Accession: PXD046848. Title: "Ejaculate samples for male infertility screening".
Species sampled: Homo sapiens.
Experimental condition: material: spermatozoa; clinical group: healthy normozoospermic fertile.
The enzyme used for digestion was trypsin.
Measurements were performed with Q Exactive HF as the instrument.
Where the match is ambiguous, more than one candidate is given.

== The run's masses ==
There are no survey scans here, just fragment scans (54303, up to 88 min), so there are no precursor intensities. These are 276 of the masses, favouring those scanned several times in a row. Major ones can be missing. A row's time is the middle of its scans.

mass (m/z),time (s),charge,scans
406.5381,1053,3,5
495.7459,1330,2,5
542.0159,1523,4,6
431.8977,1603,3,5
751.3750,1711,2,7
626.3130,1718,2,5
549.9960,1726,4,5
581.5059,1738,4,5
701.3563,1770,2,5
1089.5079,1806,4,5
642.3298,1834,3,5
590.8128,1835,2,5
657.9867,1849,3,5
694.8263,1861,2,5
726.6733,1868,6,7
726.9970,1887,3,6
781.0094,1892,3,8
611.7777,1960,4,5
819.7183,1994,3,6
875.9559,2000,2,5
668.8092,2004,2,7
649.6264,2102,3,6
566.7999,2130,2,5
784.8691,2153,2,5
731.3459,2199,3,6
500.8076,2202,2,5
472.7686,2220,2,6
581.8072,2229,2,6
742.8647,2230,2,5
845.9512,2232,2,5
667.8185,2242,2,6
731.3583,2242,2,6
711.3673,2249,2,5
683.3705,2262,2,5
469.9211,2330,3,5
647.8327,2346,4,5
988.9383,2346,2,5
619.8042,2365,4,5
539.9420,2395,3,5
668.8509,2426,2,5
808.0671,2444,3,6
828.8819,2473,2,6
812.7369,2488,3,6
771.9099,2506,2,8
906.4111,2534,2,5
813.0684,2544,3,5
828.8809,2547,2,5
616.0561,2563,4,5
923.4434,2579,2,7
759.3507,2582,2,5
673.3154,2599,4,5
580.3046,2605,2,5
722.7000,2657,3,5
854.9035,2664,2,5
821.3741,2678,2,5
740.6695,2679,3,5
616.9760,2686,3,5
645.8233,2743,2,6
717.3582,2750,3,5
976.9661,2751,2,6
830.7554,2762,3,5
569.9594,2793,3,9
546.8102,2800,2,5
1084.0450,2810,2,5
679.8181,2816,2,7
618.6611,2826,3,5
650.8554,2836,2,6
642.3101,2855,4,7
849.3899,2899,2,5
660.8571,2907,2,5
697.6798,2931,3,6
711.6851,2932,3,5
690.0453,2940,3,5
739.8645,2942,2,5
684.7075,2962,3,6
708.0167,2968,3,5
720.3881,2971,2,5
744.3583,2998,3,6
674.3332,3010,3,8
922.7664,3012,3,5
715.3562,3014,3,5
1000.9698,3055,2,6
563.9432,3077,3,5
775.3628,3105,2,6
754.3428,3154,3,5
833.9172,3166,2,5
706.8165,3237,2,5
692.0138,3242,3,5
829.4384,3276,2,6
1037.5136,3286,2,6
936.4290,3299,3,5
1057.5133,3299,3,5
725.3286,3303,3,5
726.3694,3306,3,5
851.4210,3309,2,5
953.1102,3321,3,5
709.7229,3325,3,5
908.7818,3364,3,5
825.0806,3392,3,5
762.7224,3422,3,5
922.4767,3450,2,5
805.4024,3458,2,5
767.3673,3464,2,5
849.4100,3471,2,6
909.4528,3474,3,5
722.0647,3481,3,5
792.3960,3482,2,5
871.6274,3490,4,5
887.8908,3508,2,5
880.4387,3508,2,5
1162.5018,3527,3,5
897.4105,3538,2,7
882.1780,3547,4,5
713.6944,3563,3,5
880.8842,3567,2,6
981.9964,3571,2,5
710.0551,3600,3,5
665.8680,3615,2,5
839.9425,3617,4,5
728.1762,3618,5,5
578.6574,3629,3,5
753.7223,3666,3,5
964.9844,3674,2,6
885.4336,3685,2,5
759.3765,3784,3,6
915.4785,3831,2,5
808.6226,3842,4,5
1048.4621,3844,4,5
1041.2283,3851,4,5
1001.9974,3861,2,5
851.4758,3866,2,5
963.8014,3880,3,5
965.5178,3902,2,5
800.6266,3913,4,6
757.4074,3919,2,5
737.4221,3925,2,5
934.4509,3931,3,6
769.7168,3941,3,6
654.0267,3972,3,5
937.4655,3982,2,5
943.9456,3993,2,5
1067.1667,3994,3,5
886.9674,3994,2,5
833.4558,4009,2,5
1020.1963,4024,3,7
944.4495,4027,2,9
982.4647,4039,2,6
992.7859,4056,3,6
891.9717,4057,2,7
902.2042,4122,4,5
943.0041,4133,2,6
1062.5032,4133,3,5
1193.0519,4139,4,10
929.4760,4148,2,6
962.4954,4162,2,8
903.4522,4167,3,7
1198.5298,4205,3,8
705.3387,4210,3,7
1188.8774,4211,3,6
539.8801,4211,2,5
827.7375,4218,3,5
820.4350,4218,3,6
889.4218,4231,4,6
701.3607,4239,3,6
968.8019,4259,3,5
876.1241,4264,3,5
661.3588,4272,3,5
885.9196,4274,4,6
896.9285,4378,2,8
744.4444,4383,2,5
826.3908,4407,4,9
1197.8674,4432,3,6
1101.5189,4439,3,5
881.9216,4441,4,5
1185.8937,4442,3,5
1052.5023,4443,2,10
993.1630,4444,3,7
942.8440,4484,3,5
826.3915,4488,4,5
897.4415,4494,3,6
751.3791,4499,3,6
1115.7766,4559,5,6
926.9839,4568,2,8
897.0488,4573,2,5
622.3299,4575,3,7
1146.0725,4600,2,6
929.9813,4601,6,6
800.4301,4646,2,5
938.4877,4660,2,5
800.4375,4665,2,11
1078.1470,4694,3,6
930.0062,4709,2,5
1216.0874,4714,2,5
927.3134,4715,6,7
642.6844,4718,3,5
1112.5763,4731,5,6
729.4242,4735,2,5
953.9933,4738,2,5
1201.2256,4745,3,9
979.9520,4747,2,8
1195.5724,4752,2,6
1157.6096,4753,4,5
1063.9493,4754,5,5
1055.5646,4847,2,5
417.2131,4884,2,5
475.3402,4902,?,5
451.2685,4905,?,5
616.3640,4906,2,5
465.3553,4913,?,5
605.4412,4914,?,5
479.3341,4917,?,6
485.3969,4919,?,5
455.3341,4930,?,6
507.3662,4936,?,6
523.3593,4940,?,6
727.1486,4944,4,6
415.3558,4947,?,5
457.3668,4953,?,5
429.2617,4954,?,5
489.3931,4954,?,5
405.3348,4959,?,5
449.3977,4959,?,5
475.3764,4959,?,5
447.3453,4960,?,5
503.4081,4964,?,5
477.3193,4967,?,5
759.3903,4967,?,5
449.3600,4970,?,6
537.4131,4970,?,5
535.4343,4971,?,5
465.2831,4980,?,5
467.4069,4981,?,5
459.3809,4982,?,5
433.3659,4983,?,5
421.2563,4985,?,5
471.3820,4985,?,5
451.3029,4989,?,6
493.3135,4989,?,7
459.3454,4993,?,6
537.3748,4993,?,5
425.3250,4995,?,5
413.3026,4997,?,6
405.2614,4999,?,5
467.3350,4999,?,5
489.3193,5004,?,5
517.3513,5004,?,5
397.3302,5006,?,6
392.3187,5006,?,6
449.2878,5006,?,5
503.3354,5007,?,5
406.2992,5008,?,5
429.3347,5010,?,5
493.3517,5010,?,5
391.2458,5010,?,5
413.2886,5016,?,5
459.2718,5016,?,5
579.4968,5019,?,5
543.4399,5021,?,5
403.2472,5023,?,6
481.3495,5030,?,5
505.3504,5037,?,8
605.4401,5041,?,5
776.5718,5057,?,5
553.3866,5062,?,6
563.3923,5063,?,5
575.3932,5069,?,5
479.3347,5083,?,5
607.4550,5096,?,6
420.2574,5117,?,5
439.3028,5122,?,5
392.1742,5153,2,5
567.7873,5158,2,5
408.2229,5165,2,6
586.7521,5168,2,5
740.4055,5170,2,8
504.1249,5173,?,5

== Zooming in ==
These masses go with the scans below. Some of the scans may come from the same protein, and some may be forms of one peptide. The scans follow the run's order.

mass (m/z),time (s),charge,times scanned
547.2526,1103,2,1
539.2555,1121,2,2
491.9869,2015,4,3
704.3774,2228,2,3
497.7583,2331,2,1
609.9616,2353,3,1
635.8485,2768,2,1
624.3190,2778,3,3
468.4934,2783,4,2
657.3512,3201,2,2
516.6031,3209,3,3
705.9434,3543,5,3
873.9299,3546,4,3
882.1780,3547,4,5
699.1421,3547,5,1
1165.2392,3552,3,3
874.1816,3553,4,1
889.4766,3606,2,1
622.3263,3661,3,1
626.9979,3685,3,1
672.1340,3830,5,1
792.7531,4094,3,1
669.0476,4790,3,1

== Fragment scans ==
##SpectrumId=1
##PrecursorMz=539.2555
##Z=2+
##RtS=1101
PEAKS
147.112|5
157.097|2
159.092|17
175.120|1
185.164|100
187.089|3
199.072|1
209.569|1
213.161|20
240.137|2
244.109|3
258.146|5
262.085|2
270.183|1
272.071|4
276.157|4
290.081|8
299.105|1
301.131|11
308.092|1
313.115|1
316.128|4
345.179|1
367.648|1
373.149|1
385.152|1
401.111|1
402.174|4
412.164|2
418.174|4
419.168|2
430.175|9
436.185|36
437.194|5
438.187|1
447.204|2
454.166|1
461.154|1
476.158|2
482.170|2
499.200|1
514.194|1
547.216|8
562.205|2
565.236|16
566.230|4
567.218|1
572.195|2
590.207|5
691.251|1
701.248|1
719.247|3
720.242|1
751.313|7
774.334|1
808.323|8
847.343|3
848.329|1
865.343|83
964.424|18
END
Identified fragments:
* 147.112 = y1 +K
* 276.157 = y2 +E
* 436.185 = y3 +C[Carbamidomethyl]
* 565.236 = y4 +E
* 751.313 = y5 +W
* 808.323 = y6 +G
* 865.343 = y7 +G
* 964.424 = y8 +V
* 213.161 = b2 +IV
* 270.183 = b3 +G
* 258.146 = y2-H2O
* 418.174 = y3-H2O
* 547.216 = y4-H2O
* 367.648 = y5-NH3^2
* 847.343 = y7-H2O
* 848.329 = y7-NH3
* 185.164 = a2
* 157.097 = int VG
* 244.109 = int GW
* 262.085 = int EC[Carbamidomethyl]-CO
* 272.071 = int EC[Carbamidomethyl]-H2O
* 290.081 = int EC[Carbamidomethyl]
* 301.131 = int GGW
* 316.128 = int WE
* 430.175 = int GGWE
* 476.158 = int WEC[Carbamidomethyl]
* 159.092 = imm W
Peptide: IVGGWEC[Carbamidomethyl]EK 0.99

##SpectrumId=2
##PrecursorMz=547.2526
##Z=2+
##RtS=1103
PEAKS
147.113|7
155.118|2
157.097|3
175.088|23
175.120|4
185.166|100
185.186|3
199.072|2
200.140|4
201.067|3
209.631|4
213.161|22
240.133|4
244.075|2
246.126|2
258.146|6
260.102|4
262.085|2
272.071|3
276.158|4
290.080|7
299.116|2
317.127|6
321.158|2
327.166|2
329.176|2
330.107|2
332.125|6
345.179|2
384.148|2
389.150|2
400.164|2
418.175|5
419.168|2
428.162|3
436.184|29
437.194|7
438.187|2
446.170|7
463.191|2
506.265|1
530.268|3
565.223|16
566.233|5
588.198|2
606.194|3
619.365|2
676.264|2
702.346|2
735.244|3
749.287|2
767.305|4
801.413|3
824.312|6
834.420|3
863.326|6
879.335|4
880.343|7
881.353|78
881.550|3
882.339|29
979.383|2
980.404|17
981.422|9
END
Relative to scan 1, this peptide measures about 15.99 Da heavier. The peaks in common include scan 1's b2, y1, y2, y3 and y4. Moved by the same mass: scan 1's y5 to 767.305, y6 to 824.312, y7 to 881.353, y8 to 980.404.
Identified fragments:
* 147.113 = y1 +K
* 276.158 = y2 +E
* 436.184 = y3 +C[Carbamidomethyl]
* 565.223 = y4 +E
* 767.305 = y5 +W[Oxidation]
* 384.148 = y5^2
* 824.312 = y6 +G
* 881.353 = y7 +G
* 980.404 = y8 +V
* 213.161 = b2 +IV
* 258.146 = y2-H2O
* 418.175 = y3-H2O
* 749.287 = y5-H2O
* 863.326 = y7-H2O
* 185.166 = a2
* 157.097 = int VG
* 260.102 = int GW[Oxidation]
* 262.085 = int EC[Carbamidomethyl]-CO
* 272.071 = int EC[Carbamidomethyl]-H2O
* 290.080 = int EC[Carbamidomethyl]
* 332.125 = int W[Oxidation]E
Peptide: IVGGW[Oxidation]EC[Carbamidomethyl]EK 0.90

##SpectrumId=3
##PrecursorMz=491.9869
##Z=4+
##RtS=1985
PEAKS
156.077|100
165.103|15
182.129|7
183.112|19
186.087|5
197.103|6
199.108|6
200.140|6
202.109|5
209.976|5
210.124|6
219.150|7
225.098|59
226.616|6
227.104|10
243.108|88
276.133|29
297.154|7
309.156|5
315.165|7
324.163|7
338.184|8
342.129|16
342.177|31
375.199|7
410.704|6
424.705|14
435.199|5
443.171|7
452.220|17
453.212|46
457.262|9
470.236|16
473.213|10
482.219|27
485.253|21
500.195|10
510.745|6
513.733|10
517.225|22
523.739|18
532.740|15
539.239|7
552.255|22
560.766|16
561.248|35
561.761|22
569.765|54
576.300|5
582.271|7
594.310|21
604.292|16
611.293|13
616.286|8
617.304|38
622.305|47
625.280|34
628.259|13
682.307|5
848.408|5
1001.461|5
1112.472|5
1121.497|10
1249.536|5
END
Identified fragments:
* 156.077 = y1 +H
* 243.108 = y2 +S
* 342.177 = y3 +V
* 470.236 = y4 +Q
* 617.304 = y5 +F
* 309.156 = y5^2
* 225.098 = b2 +HS
* 338.184 = b3 +L
* 485.253 = b4 +F
* 622.305 = b5 +H
* 848.408 = b7 +PE
* 424.705 = b7^2
* 482.219 = b8^2 +D
* 532.740 = b9^2 +T
* 1121.497 = b10 +G
* 561.248 = b10^2
* 1249.536 = b11 +Q
* 625.280 = b11^2
* 324.163 = y3-H2O
* 452.220 = y4-H2O
* 453.212 = y4-NH3
* 226.616 = y4-H2O^2
* 227.104 = y4-NH3^2
* 604.292 = b5-H2O
* 473.213 = b8-H2O^2
* 523.739 = b9-H2O^2
* 552.255 = b10-H2O^2
* 616.286 = b11-H2O^2
* 197.103 = a2
* 594.310 = a5
* 186.087 = int GQ
* 276.133 = int FQ
* 297.154 = int QVS-H2O
* 315.165 = int QVS
* 342.129 = int PED
* 375.199 = int QVF
* 500.195 = int PEDTG
* 628.259 = int PEDTGQ
Peptide: HSLFHPEDTGQVFQVSH 0.99

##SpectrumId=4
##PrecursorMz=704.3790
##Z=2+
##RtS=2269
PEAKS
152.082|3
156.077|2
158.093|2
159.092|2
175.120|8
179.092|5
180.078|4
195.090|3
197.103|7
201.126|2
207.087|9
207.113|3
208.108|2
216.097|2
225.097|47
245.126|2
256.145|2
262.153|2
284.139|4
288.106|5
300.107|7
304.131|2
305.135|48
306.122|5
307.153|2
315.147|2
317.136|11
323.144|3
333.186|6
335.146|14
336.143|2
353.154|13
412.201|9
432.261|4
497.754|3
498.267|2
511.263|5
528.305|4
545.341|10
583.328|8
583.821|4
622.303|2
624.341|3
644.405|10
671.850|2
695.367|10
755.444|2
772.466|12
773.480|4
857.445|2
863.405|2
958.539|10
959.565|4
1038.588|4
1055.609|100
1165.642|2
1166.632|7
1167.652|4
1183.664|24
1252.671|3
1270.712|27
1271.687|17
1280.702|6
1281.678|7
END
Identified fragments:
* 175.120 = y1 +R
* 262.153 = y2 +S
* 333.186 = y3 +A
* 432.261 = y4 +V
* 545.341 = y5 +L
* 644.405 = y6 +V
* 772.466 = y7 +Q
* 958.539 = y8 +W
* 1055.609 = y9 +P
* 528.305 = y9^2
* 1183.664 = y10 +Q
* 1270.712 = y11 +S
* 225.097 = b2 +HS
* 353.154 = b3 +Q
* 863.405 = b7
* 158.093 = y1-NH3
* 245.126 = y2-NH3
* 755.444 = y7-NH3
* 1038.588 = y9-NH3
* 1165.642 = y10-H2O
* 1166.632 = y10-NH3
* 583.328 = y10-H2O^2
* 583.821 = y10-NH3^2
* 1252.671 = y11-H2O
* 207.087 = b2-H2O
* 335.146 = b3-H2O
* 197.103 = a2
* 695.367 = prec-H2O^2
* 216.097 = int SQ
* 256.145 = int PW-CO
* 284.139 = int PW
* 315.147 = int WQ
* 412.201 = int QPW
* 511.263 = int PWQV
* 159.092 = imm W
Peptide: HSQPWQVLVASR 0.99

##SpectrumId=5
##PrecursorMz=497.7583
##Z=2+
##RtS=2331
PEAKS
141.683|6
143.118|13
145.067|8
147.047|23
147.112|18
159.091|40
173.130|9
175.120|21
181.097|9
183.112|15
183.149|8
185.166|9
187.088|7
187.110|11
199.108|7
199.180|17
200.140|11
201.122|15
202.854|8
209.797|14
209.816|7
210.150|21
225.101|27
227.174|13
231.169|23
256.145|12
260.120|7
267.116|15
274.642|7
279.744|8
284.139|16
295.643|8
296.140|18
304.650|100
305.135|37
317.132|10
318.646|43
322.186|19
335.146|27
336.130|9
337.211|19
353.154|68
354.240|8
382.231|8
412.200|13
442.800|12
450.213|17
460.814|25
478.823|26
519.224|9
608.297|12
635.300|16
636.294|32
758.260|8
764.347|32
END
Compared with scan 4, this peptide measures about 413.24 Da lighter. Recurring here: that scan's b2 and b3. Moved by the same mass: that scan's y6 to 231.169 (y2 here).
Identified fragments:
* 231.169 = y2 +VL
* 225.101 = b2 +HS
* 353.154 = b3 +Q
* 450.213 = b4 +P
* 636.294 = b5 +W
* 318.646 = b5^2
* 764.347 = b6 +Q
* 335.146 = b3-H2O
* 336.130 = b3-NH3
* 608.297 = a5
* 412.200 = int QPW
* 159.091 = imm W
Peptide: HSQPWQVL 0.90

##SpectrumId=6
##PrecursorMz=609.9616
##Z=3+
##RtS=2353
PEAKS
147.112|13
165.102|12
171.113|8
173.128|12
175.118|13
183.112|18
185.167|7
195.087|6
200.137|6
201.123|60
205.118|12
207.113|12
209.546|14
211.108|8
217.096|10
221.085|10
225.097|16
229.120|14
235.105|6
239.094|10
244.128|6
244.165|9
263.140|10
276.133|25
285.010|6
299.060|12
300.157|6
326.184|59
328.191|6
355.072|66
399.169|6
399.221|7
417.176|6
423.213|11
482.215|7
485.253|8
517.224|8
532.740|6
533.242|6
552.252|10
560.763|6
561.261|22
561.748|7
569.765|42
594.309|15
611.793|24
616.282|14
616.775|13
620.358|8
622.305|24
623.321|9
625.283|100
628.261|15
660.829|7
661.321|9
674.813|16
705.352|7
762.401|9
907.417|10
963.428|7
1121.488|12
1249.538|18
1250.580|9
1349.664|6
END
Compared with scan 3, this peptide measures about 137.06 Da lighter. The peaks in common include scan 3's b4, b5, b8^2, b9^2, b10, b10^2, b11 and b11^2. Moved by the same mass: scan 3's y3 to 205.118 (y2 here).
Identified fragments:
* 205.118 = y2 +VS
* 225.097 = b2 +HS
* 485.253 = b4 +LF
* 622.305 = b5 +H
* 963.428 = b8 +PED
* 482.215 = b8^2
* 532.740 = b9^2 +T
* 1121.488 = b10 +G
* 561.261 = b10^2
* 1249.538 = b11 +Q
* 625.283 = b11^2
* 674.813 = b12^2 +V
* 552.252 = b10-H2O^2
* 616.282 = b11-H2O^2
* 616.775 = b11-NH3^2
* 594.309 = a5
* 533.242 = b9^2 M+1
Peptide: HSLFHPEDTGQVFQVS 0.99

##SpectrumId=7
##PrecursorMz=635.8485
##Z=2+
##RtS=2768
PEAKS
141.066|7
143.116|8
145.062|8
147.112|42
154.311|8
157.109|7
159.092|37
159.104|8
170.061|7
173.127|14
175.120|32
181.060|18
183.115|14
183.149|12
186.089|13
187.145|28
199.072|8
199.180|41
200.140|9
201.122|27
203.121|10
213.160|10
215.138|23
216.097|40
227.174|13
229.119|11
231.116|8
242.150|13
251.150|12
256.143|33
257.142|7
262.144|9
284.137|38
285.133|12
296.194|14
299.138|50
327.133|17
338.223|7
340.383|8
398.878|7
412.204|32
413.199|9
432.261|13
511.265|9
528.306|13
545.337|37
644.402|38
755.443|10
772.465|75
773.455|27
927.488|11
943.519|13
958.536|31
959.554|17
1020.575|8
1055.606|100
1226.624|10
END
Relative to scan 4, this peptide measures about 137.06 Da lighter. The peaks in common include that scan's y1, y4, y5, y6, y7, y8, y9 and y9^2. Moved by the same mass: scan 4's b3 to 216.097 (b2 here).
Identified fragments:
* 175.120 = y1 +R
* 432.261 = y4 +VAS
* 545.337 = y5 +L
* 644.402 = y6 +V
* 772.465 = y7 +Q
* 958.536 = y8 +W
* 1055.606 = y9 +P
* 528.306 = y9^2
* 216.097 = b2 +SQ
* 157.109 = y1-H2O
* 755.443 = y7-NH3
* 199.072 = b2-NH3
* 511.265 = int PWQV
* 159.092 = imm W
Peptide: SQPWQVLVASR 0.99

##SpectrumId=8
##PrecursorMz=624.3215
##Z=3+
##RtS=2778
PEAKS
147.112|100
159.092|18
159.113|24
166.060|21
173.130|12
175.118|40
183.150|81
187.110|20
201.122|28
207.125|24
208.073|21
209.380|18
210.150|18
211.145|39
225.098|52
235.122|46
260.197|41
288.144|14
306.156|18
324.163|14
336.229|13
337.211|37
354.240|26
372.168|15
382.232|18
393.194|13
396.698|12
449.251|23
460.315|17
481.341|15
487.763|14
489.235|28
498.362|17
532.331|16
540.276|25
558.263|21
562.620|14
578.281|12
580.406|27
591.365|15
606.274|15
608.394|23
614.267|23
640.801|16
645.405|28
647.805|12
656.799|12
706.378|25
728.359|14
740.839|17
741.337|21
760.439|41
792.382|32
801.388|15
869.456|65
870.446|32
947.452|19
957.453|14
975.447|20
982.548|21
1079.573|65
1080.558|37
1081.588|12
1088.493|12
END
Identified fragments:
* 147.112 = y1 +K
* 260.197 = y2 +L
* 460.315 = y4 +SL
* 591.365 = y5 +M
* 706.378 = y6 +D
* 869.456 = y7 +Y
* 1079.573 = y9 +PL
* 187.110 = b2 +VS
* 324.163 = b3 +H
* 558.263 = b5 +SF
* 792.382 = b7 +PH
* 396.698 = b7^2
* 640.801 = b11^2
* 306.156 = b3-H2O
* 393.194 = b4-H2O
* 740.839 = b13-H2O^2
* 159.113 = a2
* 372.168 = int HSF
* 489.235 = int PLYD
* 741.337 = b13-H2O^2 M+1
Peptide: VSHSFPHPLYDMSLLK 0.99

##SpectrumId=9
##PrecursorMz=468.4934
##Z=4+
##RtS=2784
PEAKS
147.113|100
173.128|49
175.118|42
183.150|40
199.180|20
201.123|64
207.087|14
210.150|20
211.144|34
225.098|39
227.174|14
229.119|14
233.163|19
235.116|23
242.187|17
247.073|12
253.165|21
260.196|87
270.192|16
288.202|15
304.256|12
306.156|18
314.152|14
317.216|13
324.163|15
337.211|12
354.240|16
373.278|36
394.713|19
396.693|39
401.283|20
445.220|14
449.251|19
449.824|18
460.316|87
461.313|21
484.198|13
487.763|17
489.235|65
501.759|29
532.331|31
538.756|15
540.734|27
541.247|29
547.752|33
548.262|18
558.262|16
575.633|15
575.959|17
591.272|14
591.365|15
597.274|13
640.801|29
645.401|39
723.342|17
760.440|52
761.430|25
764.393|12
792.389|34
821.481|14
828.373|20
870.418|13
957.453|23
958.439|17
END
The same neutral mass as scan 8, at another charge and at about the same time. Shared peaks include that scan's b5, b7, b7^2, b11^2, y1, y2, y4 and y5.
Identified fragments:
* 147.113 = y1 +K
* 260.196 = y2 +L
* 373.278 = y3 +L
* 460.316 = y4 +S
* 591.365 = y5 +M
* 324.163 = b3 +VSH
* 558.262 = b5 +SF
* 792.389 = b7 +PH
* 396.693 = b7^2
* 445.220 = b8^2 +P
* 501.759 = b9^2 +L
* 640.801 = b11^2 +YD
* 242.187 = y2-H2O
* 306.156 = b3-H2O
* 489.235 = int PLYD
* 723.342 = int PHPLYD
Peptide: VSHSFPHPLYDMSLLK 0.99

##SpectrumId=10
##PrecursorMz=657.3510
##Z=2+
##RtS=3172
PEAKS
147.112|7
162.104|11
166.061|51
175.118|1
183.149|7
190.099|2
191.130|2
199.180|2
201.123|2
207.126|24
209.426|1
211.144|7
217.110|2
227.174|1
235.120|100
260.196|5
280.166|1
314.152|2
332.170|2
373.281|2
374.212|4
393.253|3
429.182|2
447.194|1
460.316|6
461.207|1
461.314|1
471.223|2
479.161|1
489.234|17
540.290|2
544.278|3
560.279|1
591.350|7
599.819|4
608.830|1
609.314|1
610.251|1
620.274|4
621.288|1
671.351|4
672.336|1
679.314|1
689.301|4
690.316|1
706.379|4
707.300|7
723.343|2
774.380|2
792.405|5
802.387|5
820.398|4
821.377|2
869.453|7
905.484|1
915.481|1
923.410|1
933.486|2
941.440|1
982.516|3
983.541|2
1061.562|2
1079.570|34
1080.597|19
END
Against scan 8, this peptide measures about 557.26 Da lighter. Recurring here: that scan's y1, y2, y4, y5, y6, y7 and y9. Moved by the same mass: scan 8's b7 to 235.120 (b2 here).
Identified fragments:
* 147.112 = y1 +K
* 260.196 = y2 +L
* 373.281 = y3 +L
* 460.316 = y4 +S
* 591.350 = y5 +M
* 706.379 = y6 +D
* 869.453 = y7 +Y
* 982.516 = y8 +L
* 1079.570 = y9 +P
* 540.290 = y9^2
* 608.830 = y10^2 +H
* 235.120 = b2 +PH
* 332.170 = b3 +P
* 723.343 = b6 +LYD
* 1061.562 = y9-H2O
* 599.819 = y10-H2O^2
* 217.110 = b2-H2O
* 923.410 = b8-H2O
* 207.126 = a2
* 183.149 = int PL-CO
* 199.180 = int LL-CO
* 201.123 = int SL
* 211.144 = int PL
* 227.174 = int LL
* 489.234 = int PLYD
* 620.274 = int PLYDM
* 707.300 = int PLYDMS
Peptide: PHPLYDMSLLK 0.99

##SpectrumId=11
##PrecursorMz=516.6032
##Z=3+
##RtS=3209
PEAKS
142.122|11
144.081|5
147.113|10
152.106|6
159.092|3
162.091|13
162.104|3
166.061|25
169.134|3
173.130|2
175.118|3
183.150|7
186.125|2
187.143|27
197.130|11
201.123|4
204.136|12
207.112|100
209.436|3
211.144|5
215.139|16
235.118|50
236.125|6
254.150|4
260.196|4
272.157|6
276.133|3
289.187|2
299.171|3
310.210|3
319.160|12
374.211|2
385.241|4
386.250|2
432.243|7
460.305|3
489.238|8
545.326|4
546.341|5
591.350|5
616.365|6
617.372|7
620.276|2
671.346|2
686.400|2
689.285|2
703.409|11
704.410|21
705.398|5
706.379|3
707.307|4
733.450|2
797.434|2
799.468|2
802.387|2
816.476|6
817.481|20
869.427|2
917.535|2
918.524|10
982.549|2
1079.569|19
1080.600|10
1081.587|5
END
Relative to scan 10, the neutral mass is about 234.10 Da heavier. Recurring here: scan 10's y1, y2, y4, y5, y6 and y9.
Identified fragments:
* 147.113 = y1 +K
* 260.196 = y2 +L
* 187.143 = y3^2 +L
* 460.305 = y4 +S
* 591.350 = y5 +M
* 706.379 = y6 +D
* 869.427 = y7 +Y
* 1079.569 = y9 +PL
* 235.118 = b4^2
* 207.112 = a2
* 183.150 = int PL-CO
* 201.123 = int SL
* 211.144 = int PL
* 620.276 = int PLYDM
* 707.307 = int PLYDMS
Peptide: SFPHPLYDMSLLK 0.99

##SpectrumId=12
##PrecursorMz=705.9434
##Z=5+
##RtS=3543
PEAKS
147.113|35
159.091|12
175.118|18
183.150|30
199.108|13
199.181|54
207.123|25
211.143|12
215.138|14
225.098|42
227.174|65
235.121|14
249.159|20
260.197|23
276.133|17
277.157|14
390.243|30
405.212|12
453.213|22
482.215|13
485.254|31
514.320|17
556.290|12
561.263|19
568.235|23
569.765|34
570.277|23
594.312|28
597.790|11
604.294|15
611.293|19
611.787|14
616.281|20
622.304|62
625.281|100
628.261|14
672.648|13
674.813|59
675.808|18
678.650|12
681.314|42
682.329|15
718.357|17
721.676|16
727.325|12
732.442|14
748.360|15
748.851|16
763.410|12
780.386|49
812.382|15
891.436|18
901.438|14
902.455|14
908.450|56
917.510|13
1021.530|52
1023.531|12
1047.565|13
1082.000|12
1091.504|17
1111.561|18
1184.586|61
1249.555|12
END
Against scan 3, the neutral mass is about 1560.76 Da heavier. Recurring here: that scan's b2, b4, b5, b8^2, b10^2, b11 and b11^2.
Identified fragments:
* 147.113 = y1 +K
* 260.197 = y2 +L
* 901.438 = y7
* 1111.561 = y9 +PL
* 556.290 = y9^2
* 902.455 = y15^2
* 225.098 = b2 +HS
* 485.254 = b4 +LF
* 622.304 = b5 +H
* 482.215 = b8^2 +PED
* 561.263 = b10^2 +TG
* 1249.555 = b11 +Q
* 625.281 = b11^2
* 674.813 = b12^2 +V
* 748.360 = b13^2 +F
* 812.382 = b14^2 +Q
* 678.650 = b18^3
* 604.294 = b5-H2O
* 616.281 = b11-H2O^2
* 1082.000 = b19-H2O^2
* 594.312 = a5
* 628.261 = int PEDTGQ
Peptide: HSLFHPEDTGQVFQVSHSFPHPLYDM[Dioxidation]SLLK 0.85

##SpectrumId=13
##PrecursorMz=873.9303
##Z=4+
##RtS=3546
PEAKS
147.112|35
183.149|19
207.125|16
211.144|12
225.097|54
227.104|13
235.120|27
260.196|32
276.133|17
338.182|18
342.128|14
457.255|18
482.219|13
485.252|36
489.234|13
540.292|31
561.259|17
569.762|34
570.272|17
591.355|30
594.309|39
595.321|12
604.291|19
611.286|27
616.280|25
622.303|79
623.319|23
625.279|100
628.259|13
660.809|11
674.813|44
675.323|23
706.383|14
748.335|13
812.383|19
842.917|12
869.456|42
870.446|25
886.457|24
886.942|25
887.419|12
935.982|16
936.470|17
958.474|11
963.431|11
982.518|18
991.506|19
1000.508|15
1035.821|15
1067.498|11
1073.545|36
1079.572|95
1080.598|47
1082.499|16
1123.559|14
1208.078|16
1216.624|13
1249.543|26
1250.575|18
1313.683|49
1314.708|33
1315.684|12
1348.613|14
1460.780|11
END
Identified fragments: -
Peptide: no confident match

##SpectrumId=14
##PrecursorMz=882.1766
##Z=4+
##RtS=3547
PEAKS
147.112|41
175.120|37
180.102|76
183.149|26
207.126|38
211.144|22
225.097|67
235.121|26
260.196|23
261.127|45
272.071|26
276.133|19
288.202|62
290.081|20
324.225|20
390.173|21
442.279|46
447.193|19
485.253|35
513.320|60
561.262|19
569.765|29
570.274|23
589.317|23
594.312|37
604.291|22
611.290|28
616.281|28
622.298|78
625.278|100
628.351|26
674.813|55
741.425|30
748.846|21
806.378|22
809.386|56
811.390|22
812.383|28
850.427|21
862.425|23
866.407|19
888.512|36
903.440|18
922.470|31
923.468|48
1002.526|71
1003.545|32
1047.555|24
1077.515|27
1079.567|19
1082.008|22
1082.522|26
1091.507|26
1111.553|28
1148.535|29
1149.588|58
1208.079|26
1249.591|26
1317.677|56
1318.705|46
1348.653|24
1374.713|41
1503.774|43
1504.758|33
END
Identified fragments:
* 147.112 = y1 +K
* 260.196 = y2 +L
* 1111.553 = y9
* 225.097 = b2 +HS
* 485.253 = b4 +LF
* 622.298 = b5 +H
* 561.262 = b10^2
* 625.278 = b11^2 +Q
* 1348.653 = b12 +V
* 674.813 = b12^2
* 812.383 = b14^2 +FQ
* 1208.079 = b21^2
* 850.427 = y14-NH3^2
* 604.291 = b5-H2O
* 616.281 = b11-H2O^2
* 1082.008 = b19-H2O^2
* 594.312 = a5
Peptide: HSLFHPEDTGQVFQVSHSFPHPLYDM[Dioxidation]SLLK 0.35

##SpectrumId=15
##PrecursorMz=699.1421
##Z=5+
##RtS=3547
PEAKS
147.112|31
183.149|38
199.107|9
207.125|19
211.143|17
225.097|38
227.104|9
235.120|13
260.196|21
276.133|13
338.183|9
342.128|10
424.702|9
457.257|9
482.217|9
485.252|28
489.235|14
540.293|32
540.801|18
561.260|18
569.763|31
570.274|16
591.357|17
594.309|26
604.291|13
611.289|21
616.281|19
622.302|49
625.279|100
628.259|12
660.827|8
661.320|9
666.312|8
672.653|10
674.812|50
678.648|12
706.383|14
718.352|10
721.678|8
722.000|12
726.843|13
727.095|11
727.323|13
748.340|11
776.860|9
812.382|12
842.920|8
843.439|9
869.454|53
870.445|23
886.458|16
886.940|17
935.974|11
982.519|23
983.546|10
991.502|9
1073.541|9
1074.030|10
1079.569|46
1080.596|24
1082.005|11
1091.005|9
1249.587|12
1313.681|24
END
Relative to scan 12, this peptide measures about 34.01 Da lighter. The peaks in common include that scan's b5, b8^2, b10^2, b11^2, b12^2, b14^2, y1 and y2.
Identified fragments:
* 147.112 = y1 +K
* 260.196 = y2 +L
* 591.357 = y5 +MSL
* 706.383 = y6 +D
* 869.454 = y7 +Y
* 982.519 = y8 +L
* 1079.569 = y9 +P
* 540.293 = y9^2
* 1313.681 = y11 +PH
* 225.097 = b2 +HS
* 338.183 = b3 +L
* 485.252 = b4 +F
* 622.302 = b5 +H
* 424.702 = b7^2 +PE
* 482.217 = b8^2 +D
* 561.260 = b10^2 +TG
* 625.279 = b11^2 +Q
* 674.812 = b12^2 +V
* 748.340 = b13^2 +F
* 812.382 = b14^2 +Q
* 604.291 = b5-H2O
* 616.281 = b11-H2O^2
* 666.312 = b12-NH3^2
* 594.309 = a5
* 183.149 = int PL-CO
* 199.107 = int PE-CO
* 211.143 = int PL
* 227.104 = int PE
* 235.120 = int HP
* 276.133 = int FQ
* 342.128 = int PED
* 489.235 = int PLYD
* 628.259 = int PEDTGQ
Peptide: HSLFHPEDTGQVFQVS[Dehydrated]H[Oxidation]SFPHPLYDMSLLK 0.75 or HSLFHPEDTGQVFQVS[Dehydrated]HSFPH[Oxidation]PLYDMSLLK 0.10
The peaks do not settle the modification site.

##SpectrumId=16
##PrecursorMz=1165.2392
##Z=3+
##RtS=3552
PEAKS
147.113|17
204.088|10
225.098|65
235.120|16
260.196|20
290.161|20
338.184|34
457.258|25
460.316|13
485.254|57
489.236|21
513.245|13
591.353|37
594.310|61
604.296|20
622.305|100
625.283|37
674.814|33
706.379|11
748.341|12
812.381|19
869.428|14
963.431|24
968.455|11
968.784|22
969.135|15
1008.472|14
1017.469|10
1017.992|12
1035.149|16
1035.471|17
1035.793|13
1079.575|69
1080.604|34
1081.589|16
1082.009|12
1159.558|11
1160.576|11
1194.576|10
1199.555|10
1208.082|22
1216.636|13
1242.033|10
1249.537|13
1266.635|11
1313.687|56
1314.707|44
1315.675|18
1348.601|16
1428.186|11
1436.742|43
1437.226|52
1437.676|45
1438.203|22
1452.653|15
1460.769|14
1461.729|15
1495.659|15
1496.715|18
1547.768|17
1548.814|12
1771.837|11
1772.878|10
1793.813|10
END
Compared with scan 12, this peptide measures about 31.98 Da lighter. The peaks in common include scan 12's b4, b5, b11, b11^2, b12^2, b14^2, y1 and y2. Moved by the same mass: that scan's y9 to 1079.575.
Identified fragments:
* 147.113 = y1 +K
* 260.196 = y2 +L
* 460.316 = y4 +SL
* 591.353 = y5 +M
* 706.379 = y6 +D
* 869.428 = y7 +Y
* 1079.575 = y9 +PL
* 1216.636 = y10 +H
* 1313.687 = y11 +P
* 1460.769 = y12 +F
* 1547.768 = y13 +S
* 225.098 = b2 +HS
* 338.184 = b3 +L
* 485.254 = b4 +F
* 622.305 = b5 +H
* 963.431 = b8 +PED
* 1249.537 = b11 +TGQ
* 625.283 = b11^2
* 1348.601 = b12 +V
* 674.814 = b12^2
* 748.341 = b13^2 +F
* 812.381 = b14^2 +Q
* 1017.469 = b18^2
* 1208.082 = b21^2 +FPH
* 1428.186 = y25-NH3^2
* 1496.715 = y26-NH3^2
* 604.296 = b5-H2O
* 1008.472 = b18-H2O^2
* 1082.009 = b19-H2O^2
* 1199.555 = b21-NH3^2
* 457.258 = a4
* 594.310 = a5
* 1159.558 = prec-NH3^3
* 235.120 = int HP
* 489.236 = int PLYD
Peptide: HSLFHPEDTGQVFQVSHSFPHPLYDMSLLK 0.99

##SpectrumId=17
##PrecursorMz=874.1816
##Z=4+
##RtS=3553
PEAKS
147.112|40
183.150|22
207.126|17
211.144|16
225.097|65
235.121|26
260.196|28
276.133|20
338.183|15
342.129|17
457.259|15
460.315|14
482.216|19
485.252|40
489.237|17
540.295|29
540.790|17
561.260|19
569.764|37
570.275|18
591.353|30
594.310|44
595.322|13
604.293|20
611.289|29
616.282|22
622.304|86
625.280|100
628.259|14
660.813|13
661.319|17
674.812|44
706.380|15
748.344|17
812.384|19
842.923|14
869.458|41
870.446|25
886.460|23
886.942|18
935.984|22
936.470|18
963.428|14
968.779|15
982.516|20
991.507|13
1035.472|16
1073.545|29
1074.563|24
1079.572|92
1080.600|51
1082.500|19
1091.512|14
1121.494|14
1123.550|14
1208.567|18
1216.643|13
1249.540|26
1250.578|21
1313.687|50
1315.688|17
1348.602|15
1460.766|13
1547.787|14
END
The same neutral mass as scan 16, in a different charge state and at about the same time. Shared peaks include scan 16's y4, y5, y6, y9, y10, y11, y12 and y13.
Identified fragments:
* 147.112 = y1 +K
* 260.196 = y2 +L
* 460.315 = y4 +SL
* 591.353 = y5 +M
* 706.380 = y6 +D
* 869.458 = y7 +Y
* 982.516 = y8 +L
* 1079.572 = y9 +P
* 540.295 = y9^2
* 1216.643 = y10 +H
* 1313.687 = y11 +P
* 1460.766 = y12 +F
* 1547.787 = y13 +S
* 842.923 = y14^2 +H
* 886.460 = y15^2 +S
* 935.984 = y16^2 +V
* 1073.545 = y18^2 +FQ
* 225.097 = b2 +HS
* 338.183 = b3 +L
* 485.252 = b4 +F
* 622.304 = b5 +H
* 963.428 = b8 +PED
* 482.216 = b8^2
* 1121.494 = b10 +TG
* 561.260 = b10^2
* 1249.540 = b11 +Q
* 625.280 = b11^2
* 1348.602 = b12 +V
* 674.812 = b12^2
* 748.344 = b13^2 +F
* 812.384 = b14^2 +Q
* 991.507 = y17-NH3^2
* 604.293 = b5-H2O
* 616.282 = b11-H2O^2
* 1082.500 = b19-NH3^2
* 594.310 = a5
* 183.150 = int PL-CO
* 207.126 = int HP-CO
* 211.144 = int PL
* 235.121 = int HP
* 276.133 = int FQ
* 342.129 = int PED
* 489.237 = int PLYD
* 628.259 = int PEDTGQ
Peptide: HSLFHPEDTGQVFQVSHSFPHPLYDMSLLK 0.99

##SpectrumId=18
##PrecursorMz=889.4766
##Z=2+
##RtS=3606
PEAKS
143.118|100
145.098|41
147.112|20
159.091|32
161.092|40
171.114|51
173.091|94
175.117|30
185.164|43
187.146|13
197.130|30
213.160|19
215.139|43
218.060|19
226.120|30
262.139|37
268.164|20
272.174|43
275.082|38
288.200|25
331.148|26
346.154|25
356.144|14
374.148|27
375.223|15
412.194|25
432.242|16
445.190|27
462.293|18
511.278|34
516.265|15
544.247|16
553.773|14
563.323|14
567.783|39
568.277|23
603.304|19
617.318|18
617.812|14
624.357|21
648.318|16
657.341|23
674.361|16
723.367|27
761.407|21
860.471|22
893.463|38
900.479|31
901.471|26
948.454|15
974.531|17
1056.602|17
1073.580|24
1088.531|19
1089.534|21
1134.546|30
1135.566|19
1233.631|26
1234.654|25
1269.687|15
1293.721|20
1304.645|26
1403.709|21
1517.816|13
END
Identified fragments:
* 161.092 = y2 +AA
* 262.139 = y3 +T
* 375.223 = y4 +L
* 171.114 = b2 +AV
* 331.148 = b3 +C[Carbamidomethyl]
* 445.190 = b5 +GG
* 544.247 = b6 +V
* 657.341 = b7 +L
* 893.463 = b9 +VH
* 1304.645 = b12 +PQW
* 1403.709 = b13 +V
* 143.118 = a2
* 275.082 = int C[Carbamidomethyl]GG
* 374.148 = int VC[Carbamidomethyl]GG
* 412.194 = int PQW
* 159.091 = imm W
Peptide: AVC[Carbamidomethyl]GGVLVHPQWVLTAA 0.99

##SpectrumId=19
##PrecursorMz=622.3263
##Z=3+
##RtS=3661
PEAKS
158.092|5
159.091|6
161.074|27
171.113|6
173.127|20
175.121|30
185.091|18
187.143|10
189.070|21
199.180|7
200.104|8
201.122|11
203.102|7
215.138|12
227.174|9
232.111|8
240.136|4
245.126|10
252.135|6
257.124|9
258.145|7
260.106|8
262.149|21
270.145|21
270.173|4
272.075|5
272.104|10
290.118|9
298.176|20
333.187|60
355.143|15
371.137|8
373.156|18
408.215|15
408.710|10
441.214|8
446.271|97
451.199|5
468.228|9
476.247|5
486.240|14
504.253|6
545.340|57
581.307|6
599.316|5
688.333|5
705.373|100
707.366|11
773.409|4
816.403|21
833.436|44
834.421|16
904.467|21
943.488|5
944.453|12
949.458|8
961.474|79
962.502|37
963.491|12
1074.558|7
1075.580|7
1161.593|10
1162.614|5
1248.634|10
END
Identified fragments:
* 175.121 = y1 +R
* 262.149 = y2 +S
* 333.187 = y3 +A
* 446.271 = y4 +I
* 545.340 = y5 +V
* 705.373 = y6 +C[Carbamidomethyl]
* 833.436 = y7 +Q
* 961.474 = y9 +GA
* 1074.558 = y10 +L
* 1161.593 = y11 +S
* 581.307 = y11^2
* 1248.634 = y12 +S
* 189.070 = b2 +GM
* 290.118 = b3 +T
* 504.253 = b5 +TL
* 904.467 = b9
* 158.092 = y1-NH3
* 245.126 = y2-NH3
* 688.333 = y6-NH3
* 816.403 = y7-NH3
* 408.215 = y7-H2O^2
* 408.710 = y7-NH3^2
* 944.453 = y9-NH3
* 272.104 = b3-H2O
* 373.156 = b4-H2O
* 486.240 = b5-H2O
* 599.316 = b6-H2O
* 943.488 = b10-H2O
* 161.074 = a2
* 171.113 = int LG
* 173.127 = int LS-CO
* 185.091 = int TT-H2O
* 187.143 = int TL-CO
* 199.180 = int LL-CO
* 200.104 = int AQ
* 201.122 = int LS
* 203.102 = int TT
* 215.138 = int TL
* 227.174 = int LL
* 232.111 = int C[Carbamidomethyl]V-CO
* 240.136 = int SLG-H2O
* 257.124 = int GAQ
* 258.145 = int SLG
* 260.106 = int C[Carbamidomethyl]V
Peptide: GMTTLLSSLGAQC[Carbamidomethyl]VIASR 0.99

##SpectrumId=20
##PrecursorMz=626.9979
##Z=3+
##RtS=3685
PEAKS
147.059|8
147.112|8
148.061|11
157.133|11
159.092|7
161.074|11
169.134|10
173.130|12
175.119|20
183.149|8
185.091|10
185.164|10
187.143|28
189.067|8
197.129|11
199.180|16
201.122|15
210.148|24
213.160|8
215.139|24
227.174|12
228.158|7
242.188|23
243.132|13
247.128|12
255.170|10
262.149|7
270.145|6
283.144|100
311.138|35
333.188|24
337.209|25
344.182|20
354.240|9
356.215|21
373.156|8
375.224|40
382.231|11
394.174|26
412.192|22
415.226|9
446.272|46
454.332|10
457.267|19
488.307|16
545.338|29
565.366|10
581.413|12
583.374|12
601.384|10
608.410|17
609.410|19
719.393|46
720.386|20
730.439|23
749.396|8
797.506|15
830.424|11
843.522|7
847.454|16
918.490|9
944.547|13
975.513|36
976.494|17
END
Compared with scan 19, this peptide measures about 14.01 Da heavier. Recurring here: that scan's b2, y1, y2, y3, y4 and y5. Moved by the same mass: that scan's y6 to 719.393, y7 to 847.454.
Identified fragments:
* 175.119 = y1 +R
* 262.149 = y2 +S
* 333.188 = y3 +A
* 446.272 = y4 +I
* 545.338 = y5 +V
* 719.393 = y6 +C[Propionamide]
* 847.454 = y7 +Q
* 918.490 = y8 +A
* 975.513 = y9 +G
* 189.067 = b2 +GM
* 830.424 = y7-NH3
* 415.226 = y7-H2O^2
* 373.156 = b4-H2O
* 161.074 = a2
Peptide: GMTTLLSSLGAQC[Propionamide]VIASR 0.90

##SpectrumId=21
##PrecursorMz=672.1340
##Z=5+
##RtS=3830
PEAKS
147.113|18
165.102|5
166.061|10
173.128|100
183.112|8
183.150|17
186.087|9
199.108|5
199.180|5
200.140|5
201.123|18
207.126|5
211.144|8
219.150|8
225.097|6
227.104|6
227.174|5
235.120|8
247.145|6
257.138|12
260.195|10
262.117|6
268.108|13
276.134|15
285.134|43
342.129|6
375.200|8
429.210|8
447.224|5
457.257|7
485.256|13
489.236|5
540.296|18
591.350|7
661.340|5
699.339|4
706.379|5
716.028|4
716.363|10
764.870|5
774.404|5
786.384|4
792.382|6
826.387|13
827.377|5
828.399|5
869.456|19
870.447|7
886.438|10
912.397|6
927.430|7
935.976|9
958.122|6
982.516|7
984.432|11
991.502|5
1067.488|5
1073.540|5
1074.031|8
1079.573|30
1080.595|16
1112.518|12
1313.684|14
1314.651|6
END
Relative to scan 16, this peptide measures about 137.06 Da lighter. Recurring here: that scan's y1, y2, y5, y6, y9 and y11. Shifted by that mass: that scan's b3 to 201.123 (b2 here), b5 to 485.256 (b4 here), b8 to 826.387 (b7 here).
Identified fragments:
* 147.113 = y1 +K
* 260.195 = y2 +L
* 591.350 = y5 +MSL
* 706.379 = y6 +D
* 869.456 = y7 +Y
* 982.516 = y8 +L
* 1079.573 = y9 +P
* 540.296 = y9^2
* 1313.684 = y11 +PH
* 774.404 = y13^2 +SF
* 886.438 = y15^2 +SH
* 935.976 = y16^2 +V
* 1073.540 = y18^2 +FQ
* 716.028 = y18^3
* 958.122 = y25^3
* 201.123 = b2 +SL
* 485.256 = b4 +FH
* 826.387 = b7 +PED
* 927.430 = b8 +T
* 984.432 = b9 +G
* 1112.518 = b10 +Q
* 792.382 = b21^3
* 991.502 = y17-NH3^2
* 1314.651 = y23-H2O^2
* 183.112 = b2-H2O
* 828.399 = b15-NH3^2
* 173.128 = a2
* 457.257 = a4
* 183.150 = int PL-CO
* 186.087 = int GQ
* 199.180 = int LL-CO
* 207.126 = int HP-CO
* 211.144 = int PL
* 219.150 = int VF-CO
* 225.097 = int SH
* 227.174 = int LL
* 235.120 = int HP
* 247.145 = int VF
* 257.138 = int FH-CO
* 276.134 = int FQ
* 285.134 = int FH
* 342.129 = int PED
* 375.200 = int QVF
* 489.236 = int PLYD
* 716.363 = y18^3 M+1
Peptide: SLFHPEDTGQVFQVSHSFPHPLYDMSLLK 0.99

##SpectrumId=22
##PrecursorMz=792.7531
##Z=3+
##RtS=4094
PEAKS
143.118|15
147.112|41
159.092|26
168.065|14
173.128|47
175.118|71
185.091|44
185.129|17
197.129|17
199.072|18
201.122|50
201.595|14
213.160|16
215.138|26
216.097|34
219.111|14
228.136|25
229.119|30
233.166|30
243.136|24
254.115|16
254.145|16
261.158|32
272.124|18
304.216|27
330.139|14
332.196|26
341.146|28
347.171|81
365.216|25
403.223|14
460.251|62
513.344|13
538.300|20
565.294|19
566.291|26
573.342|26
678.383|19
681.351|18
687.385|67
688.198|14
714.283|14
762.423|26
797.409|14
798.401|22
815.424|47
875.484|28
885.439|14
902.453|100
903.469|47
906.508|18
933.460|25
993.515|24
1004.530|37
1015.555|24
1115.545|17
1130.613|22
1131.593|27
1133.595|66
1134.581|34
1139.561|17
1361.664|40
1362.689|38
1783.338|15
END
Identified fragments:
* 175.118 = y1 +R
* 347.171 = y3 +GD
* 460.251 = y4 +I
* 573.342 = y5 +L
* 687.385 = y6 +N
* 815.424 = y7 +Q
* 902.453 = y8 +S
* 1015.555 = y9 +L
* 201.122 = b2 +SL
* 566.291 = b5 +LDH
* 762.423 = b7 +PV
* 875.484 = b8 +L
* 1004.530 = b9 +E
* 1133.595 = b10 +E
* 681.351 = b12^2 +LD
* 330.139 = y3-NH3
* 798.401 = y7-NH3
* 885.439 = y8-NH3
* 173.128 = a2
* 538.300 = a5
* 197.129 = int PV
* 213.160 = int VL
* 215.138 = int LE-CO
* 216.097 = int SQ
* 228.136 = int NL
* 229.119 = int LD
* 243.136 = int LE
Peptide: SLLDHPVLEELDLSQNLIGDR 0.99

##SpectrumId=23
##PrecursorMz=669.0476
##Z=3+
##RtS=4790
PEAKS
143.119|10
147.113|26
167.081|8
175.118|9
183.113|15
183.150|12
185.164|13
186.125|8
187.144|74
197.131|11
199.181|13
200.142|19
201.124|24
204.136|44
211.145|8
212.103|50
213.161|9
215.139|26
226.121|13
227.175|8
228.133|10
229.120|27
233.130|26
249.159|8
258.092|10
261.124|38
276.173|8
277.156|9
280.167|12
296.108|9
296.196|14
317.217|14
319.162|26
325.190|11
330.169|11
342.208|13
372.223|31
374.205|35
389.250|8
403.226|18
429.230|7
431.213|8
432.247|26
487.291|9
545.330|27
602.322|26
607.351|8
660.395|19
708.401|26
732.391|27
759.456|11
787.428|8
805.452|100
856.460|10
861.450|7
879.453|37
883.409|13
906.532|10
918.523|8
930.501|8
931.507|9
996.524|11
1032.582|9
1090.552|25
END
Identified fragments:
* 147.113 = y1 +K
* 204.136 = y2 +G
* 317.217 = y3 +I
* 660.395 = y6 +TLE
* 759.456 = y7 +V
* 906.532 = y8 +F
* 215.139 = b2 +TI
* 431.213 = b4 +TD
* 186.125 = y2-H2O
* 429.230 = y4-NH3
* 197.131 = b2-H2O
* 187.144 = a2
* 330.169 = int ITD
Peptide: TITDIVLNGTAFVTLEIGK 0.90
Likely co-fragmented peptide: FKLDLDFPNLPYLLDGK, charge 3, m/z 670.03; its peaks: b2 276.173, y3 319.162, y4 432.247, y5 545.330, b6 732.391, y7 805.452, b9 1090.552

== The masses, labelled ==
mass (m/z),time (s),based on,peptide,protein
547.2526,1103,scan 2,IVGGW[Oxidation]EC[Carbamidomethyl]EK,KLK3 (or a close relative)
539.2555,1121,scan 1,IVGGWEC[Carbamidomethyl]EK,KLK3 (or a close relative)
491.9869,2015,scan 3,HSLFHPEDTGQVFQVSH,KLK3
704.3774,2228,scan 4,HSQPWQVLVASR,KLK3
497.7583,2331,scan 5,HSQPWQVL,KLK3
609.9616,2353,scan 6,HSLFHPEDTGQVFQVS,KLK3
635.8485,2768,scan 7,SQPWQVLVASR,KLK3
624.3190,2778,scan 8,VSHSFPHPLYDMSLLK,KLK3
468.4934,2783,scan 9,VSHSFPHPLYDMSLLK,KLK3
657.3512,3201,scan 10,PHPLYDMSLLK,KLK3
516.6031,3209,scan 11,SFPHPLYDMSLLK,KLK3
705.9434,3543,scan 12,HSLFHPEDTGQVFQVSHSFPHPLYDM[Dioxidation]SLLK,KLK3
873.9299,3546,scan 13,unknown,-
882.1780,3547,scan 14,HSLFHPEDTGQVFQVSHSFPHPLYDM[Dioxidation]SLLK (only a guess),"KLK3, if the peptide is right"
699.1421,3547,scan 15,HSLFHPEDTGQVFQVS[Dehydrated]H[Oxidation]SFPHPLYDMSLLK (site uncertain),KLK3
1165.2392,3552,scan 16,HSLFHPEDTGQVFQVSHSFPHPLYDMSLLK,KLK3
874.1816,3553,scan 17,HSLFHPEDTGQVFQVSHSFPHPLYDMSLLK,KLK3
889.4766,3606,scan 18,AVC[Carbamidomethyl]GGVLVHPQWVLTAA,KLK3
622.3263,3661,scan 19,GMTTLLSSLGAQC[Carbamidomethyl]VIASR,DECR1
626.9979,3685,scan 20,GMTTLLSSLGAQC[Propionamide]VIASR,DECR1
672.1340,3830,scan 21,SLFHPEDTGQVFQVSHSFPHPLYDMSLLK,KLK3
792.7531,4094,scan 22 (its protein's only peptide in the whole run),SLLDHPVLEELDLSQNLIGDR,TCTE1 (rests on one peptide)
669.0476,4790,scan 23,TITDIVLNGTAFVTLEIGK,DECR1

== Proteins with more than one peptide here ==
- Scans 1, 2, 3, 4, 5, 6, 7, 8, 9, 10, 11, 12, 15, 16, 17, 18 and 21: 12 peptides of Prostate-specific antigen (KLK3, P07288). These scans cover residues 25-45, 48-64 and 78-107 of its 261 residues. 1 of the peptides could also come from a close relative. Scan 14 may belong here too.
- Scans 19, 20 and 23: 2 peptides of 2,4-dienoyl-CoA reductase [(3E)-enoyl-CoA-producing], mitochondrial (DECR1, Q16698). These scans cover residues 74-91 and 163-181 of its 335 residues.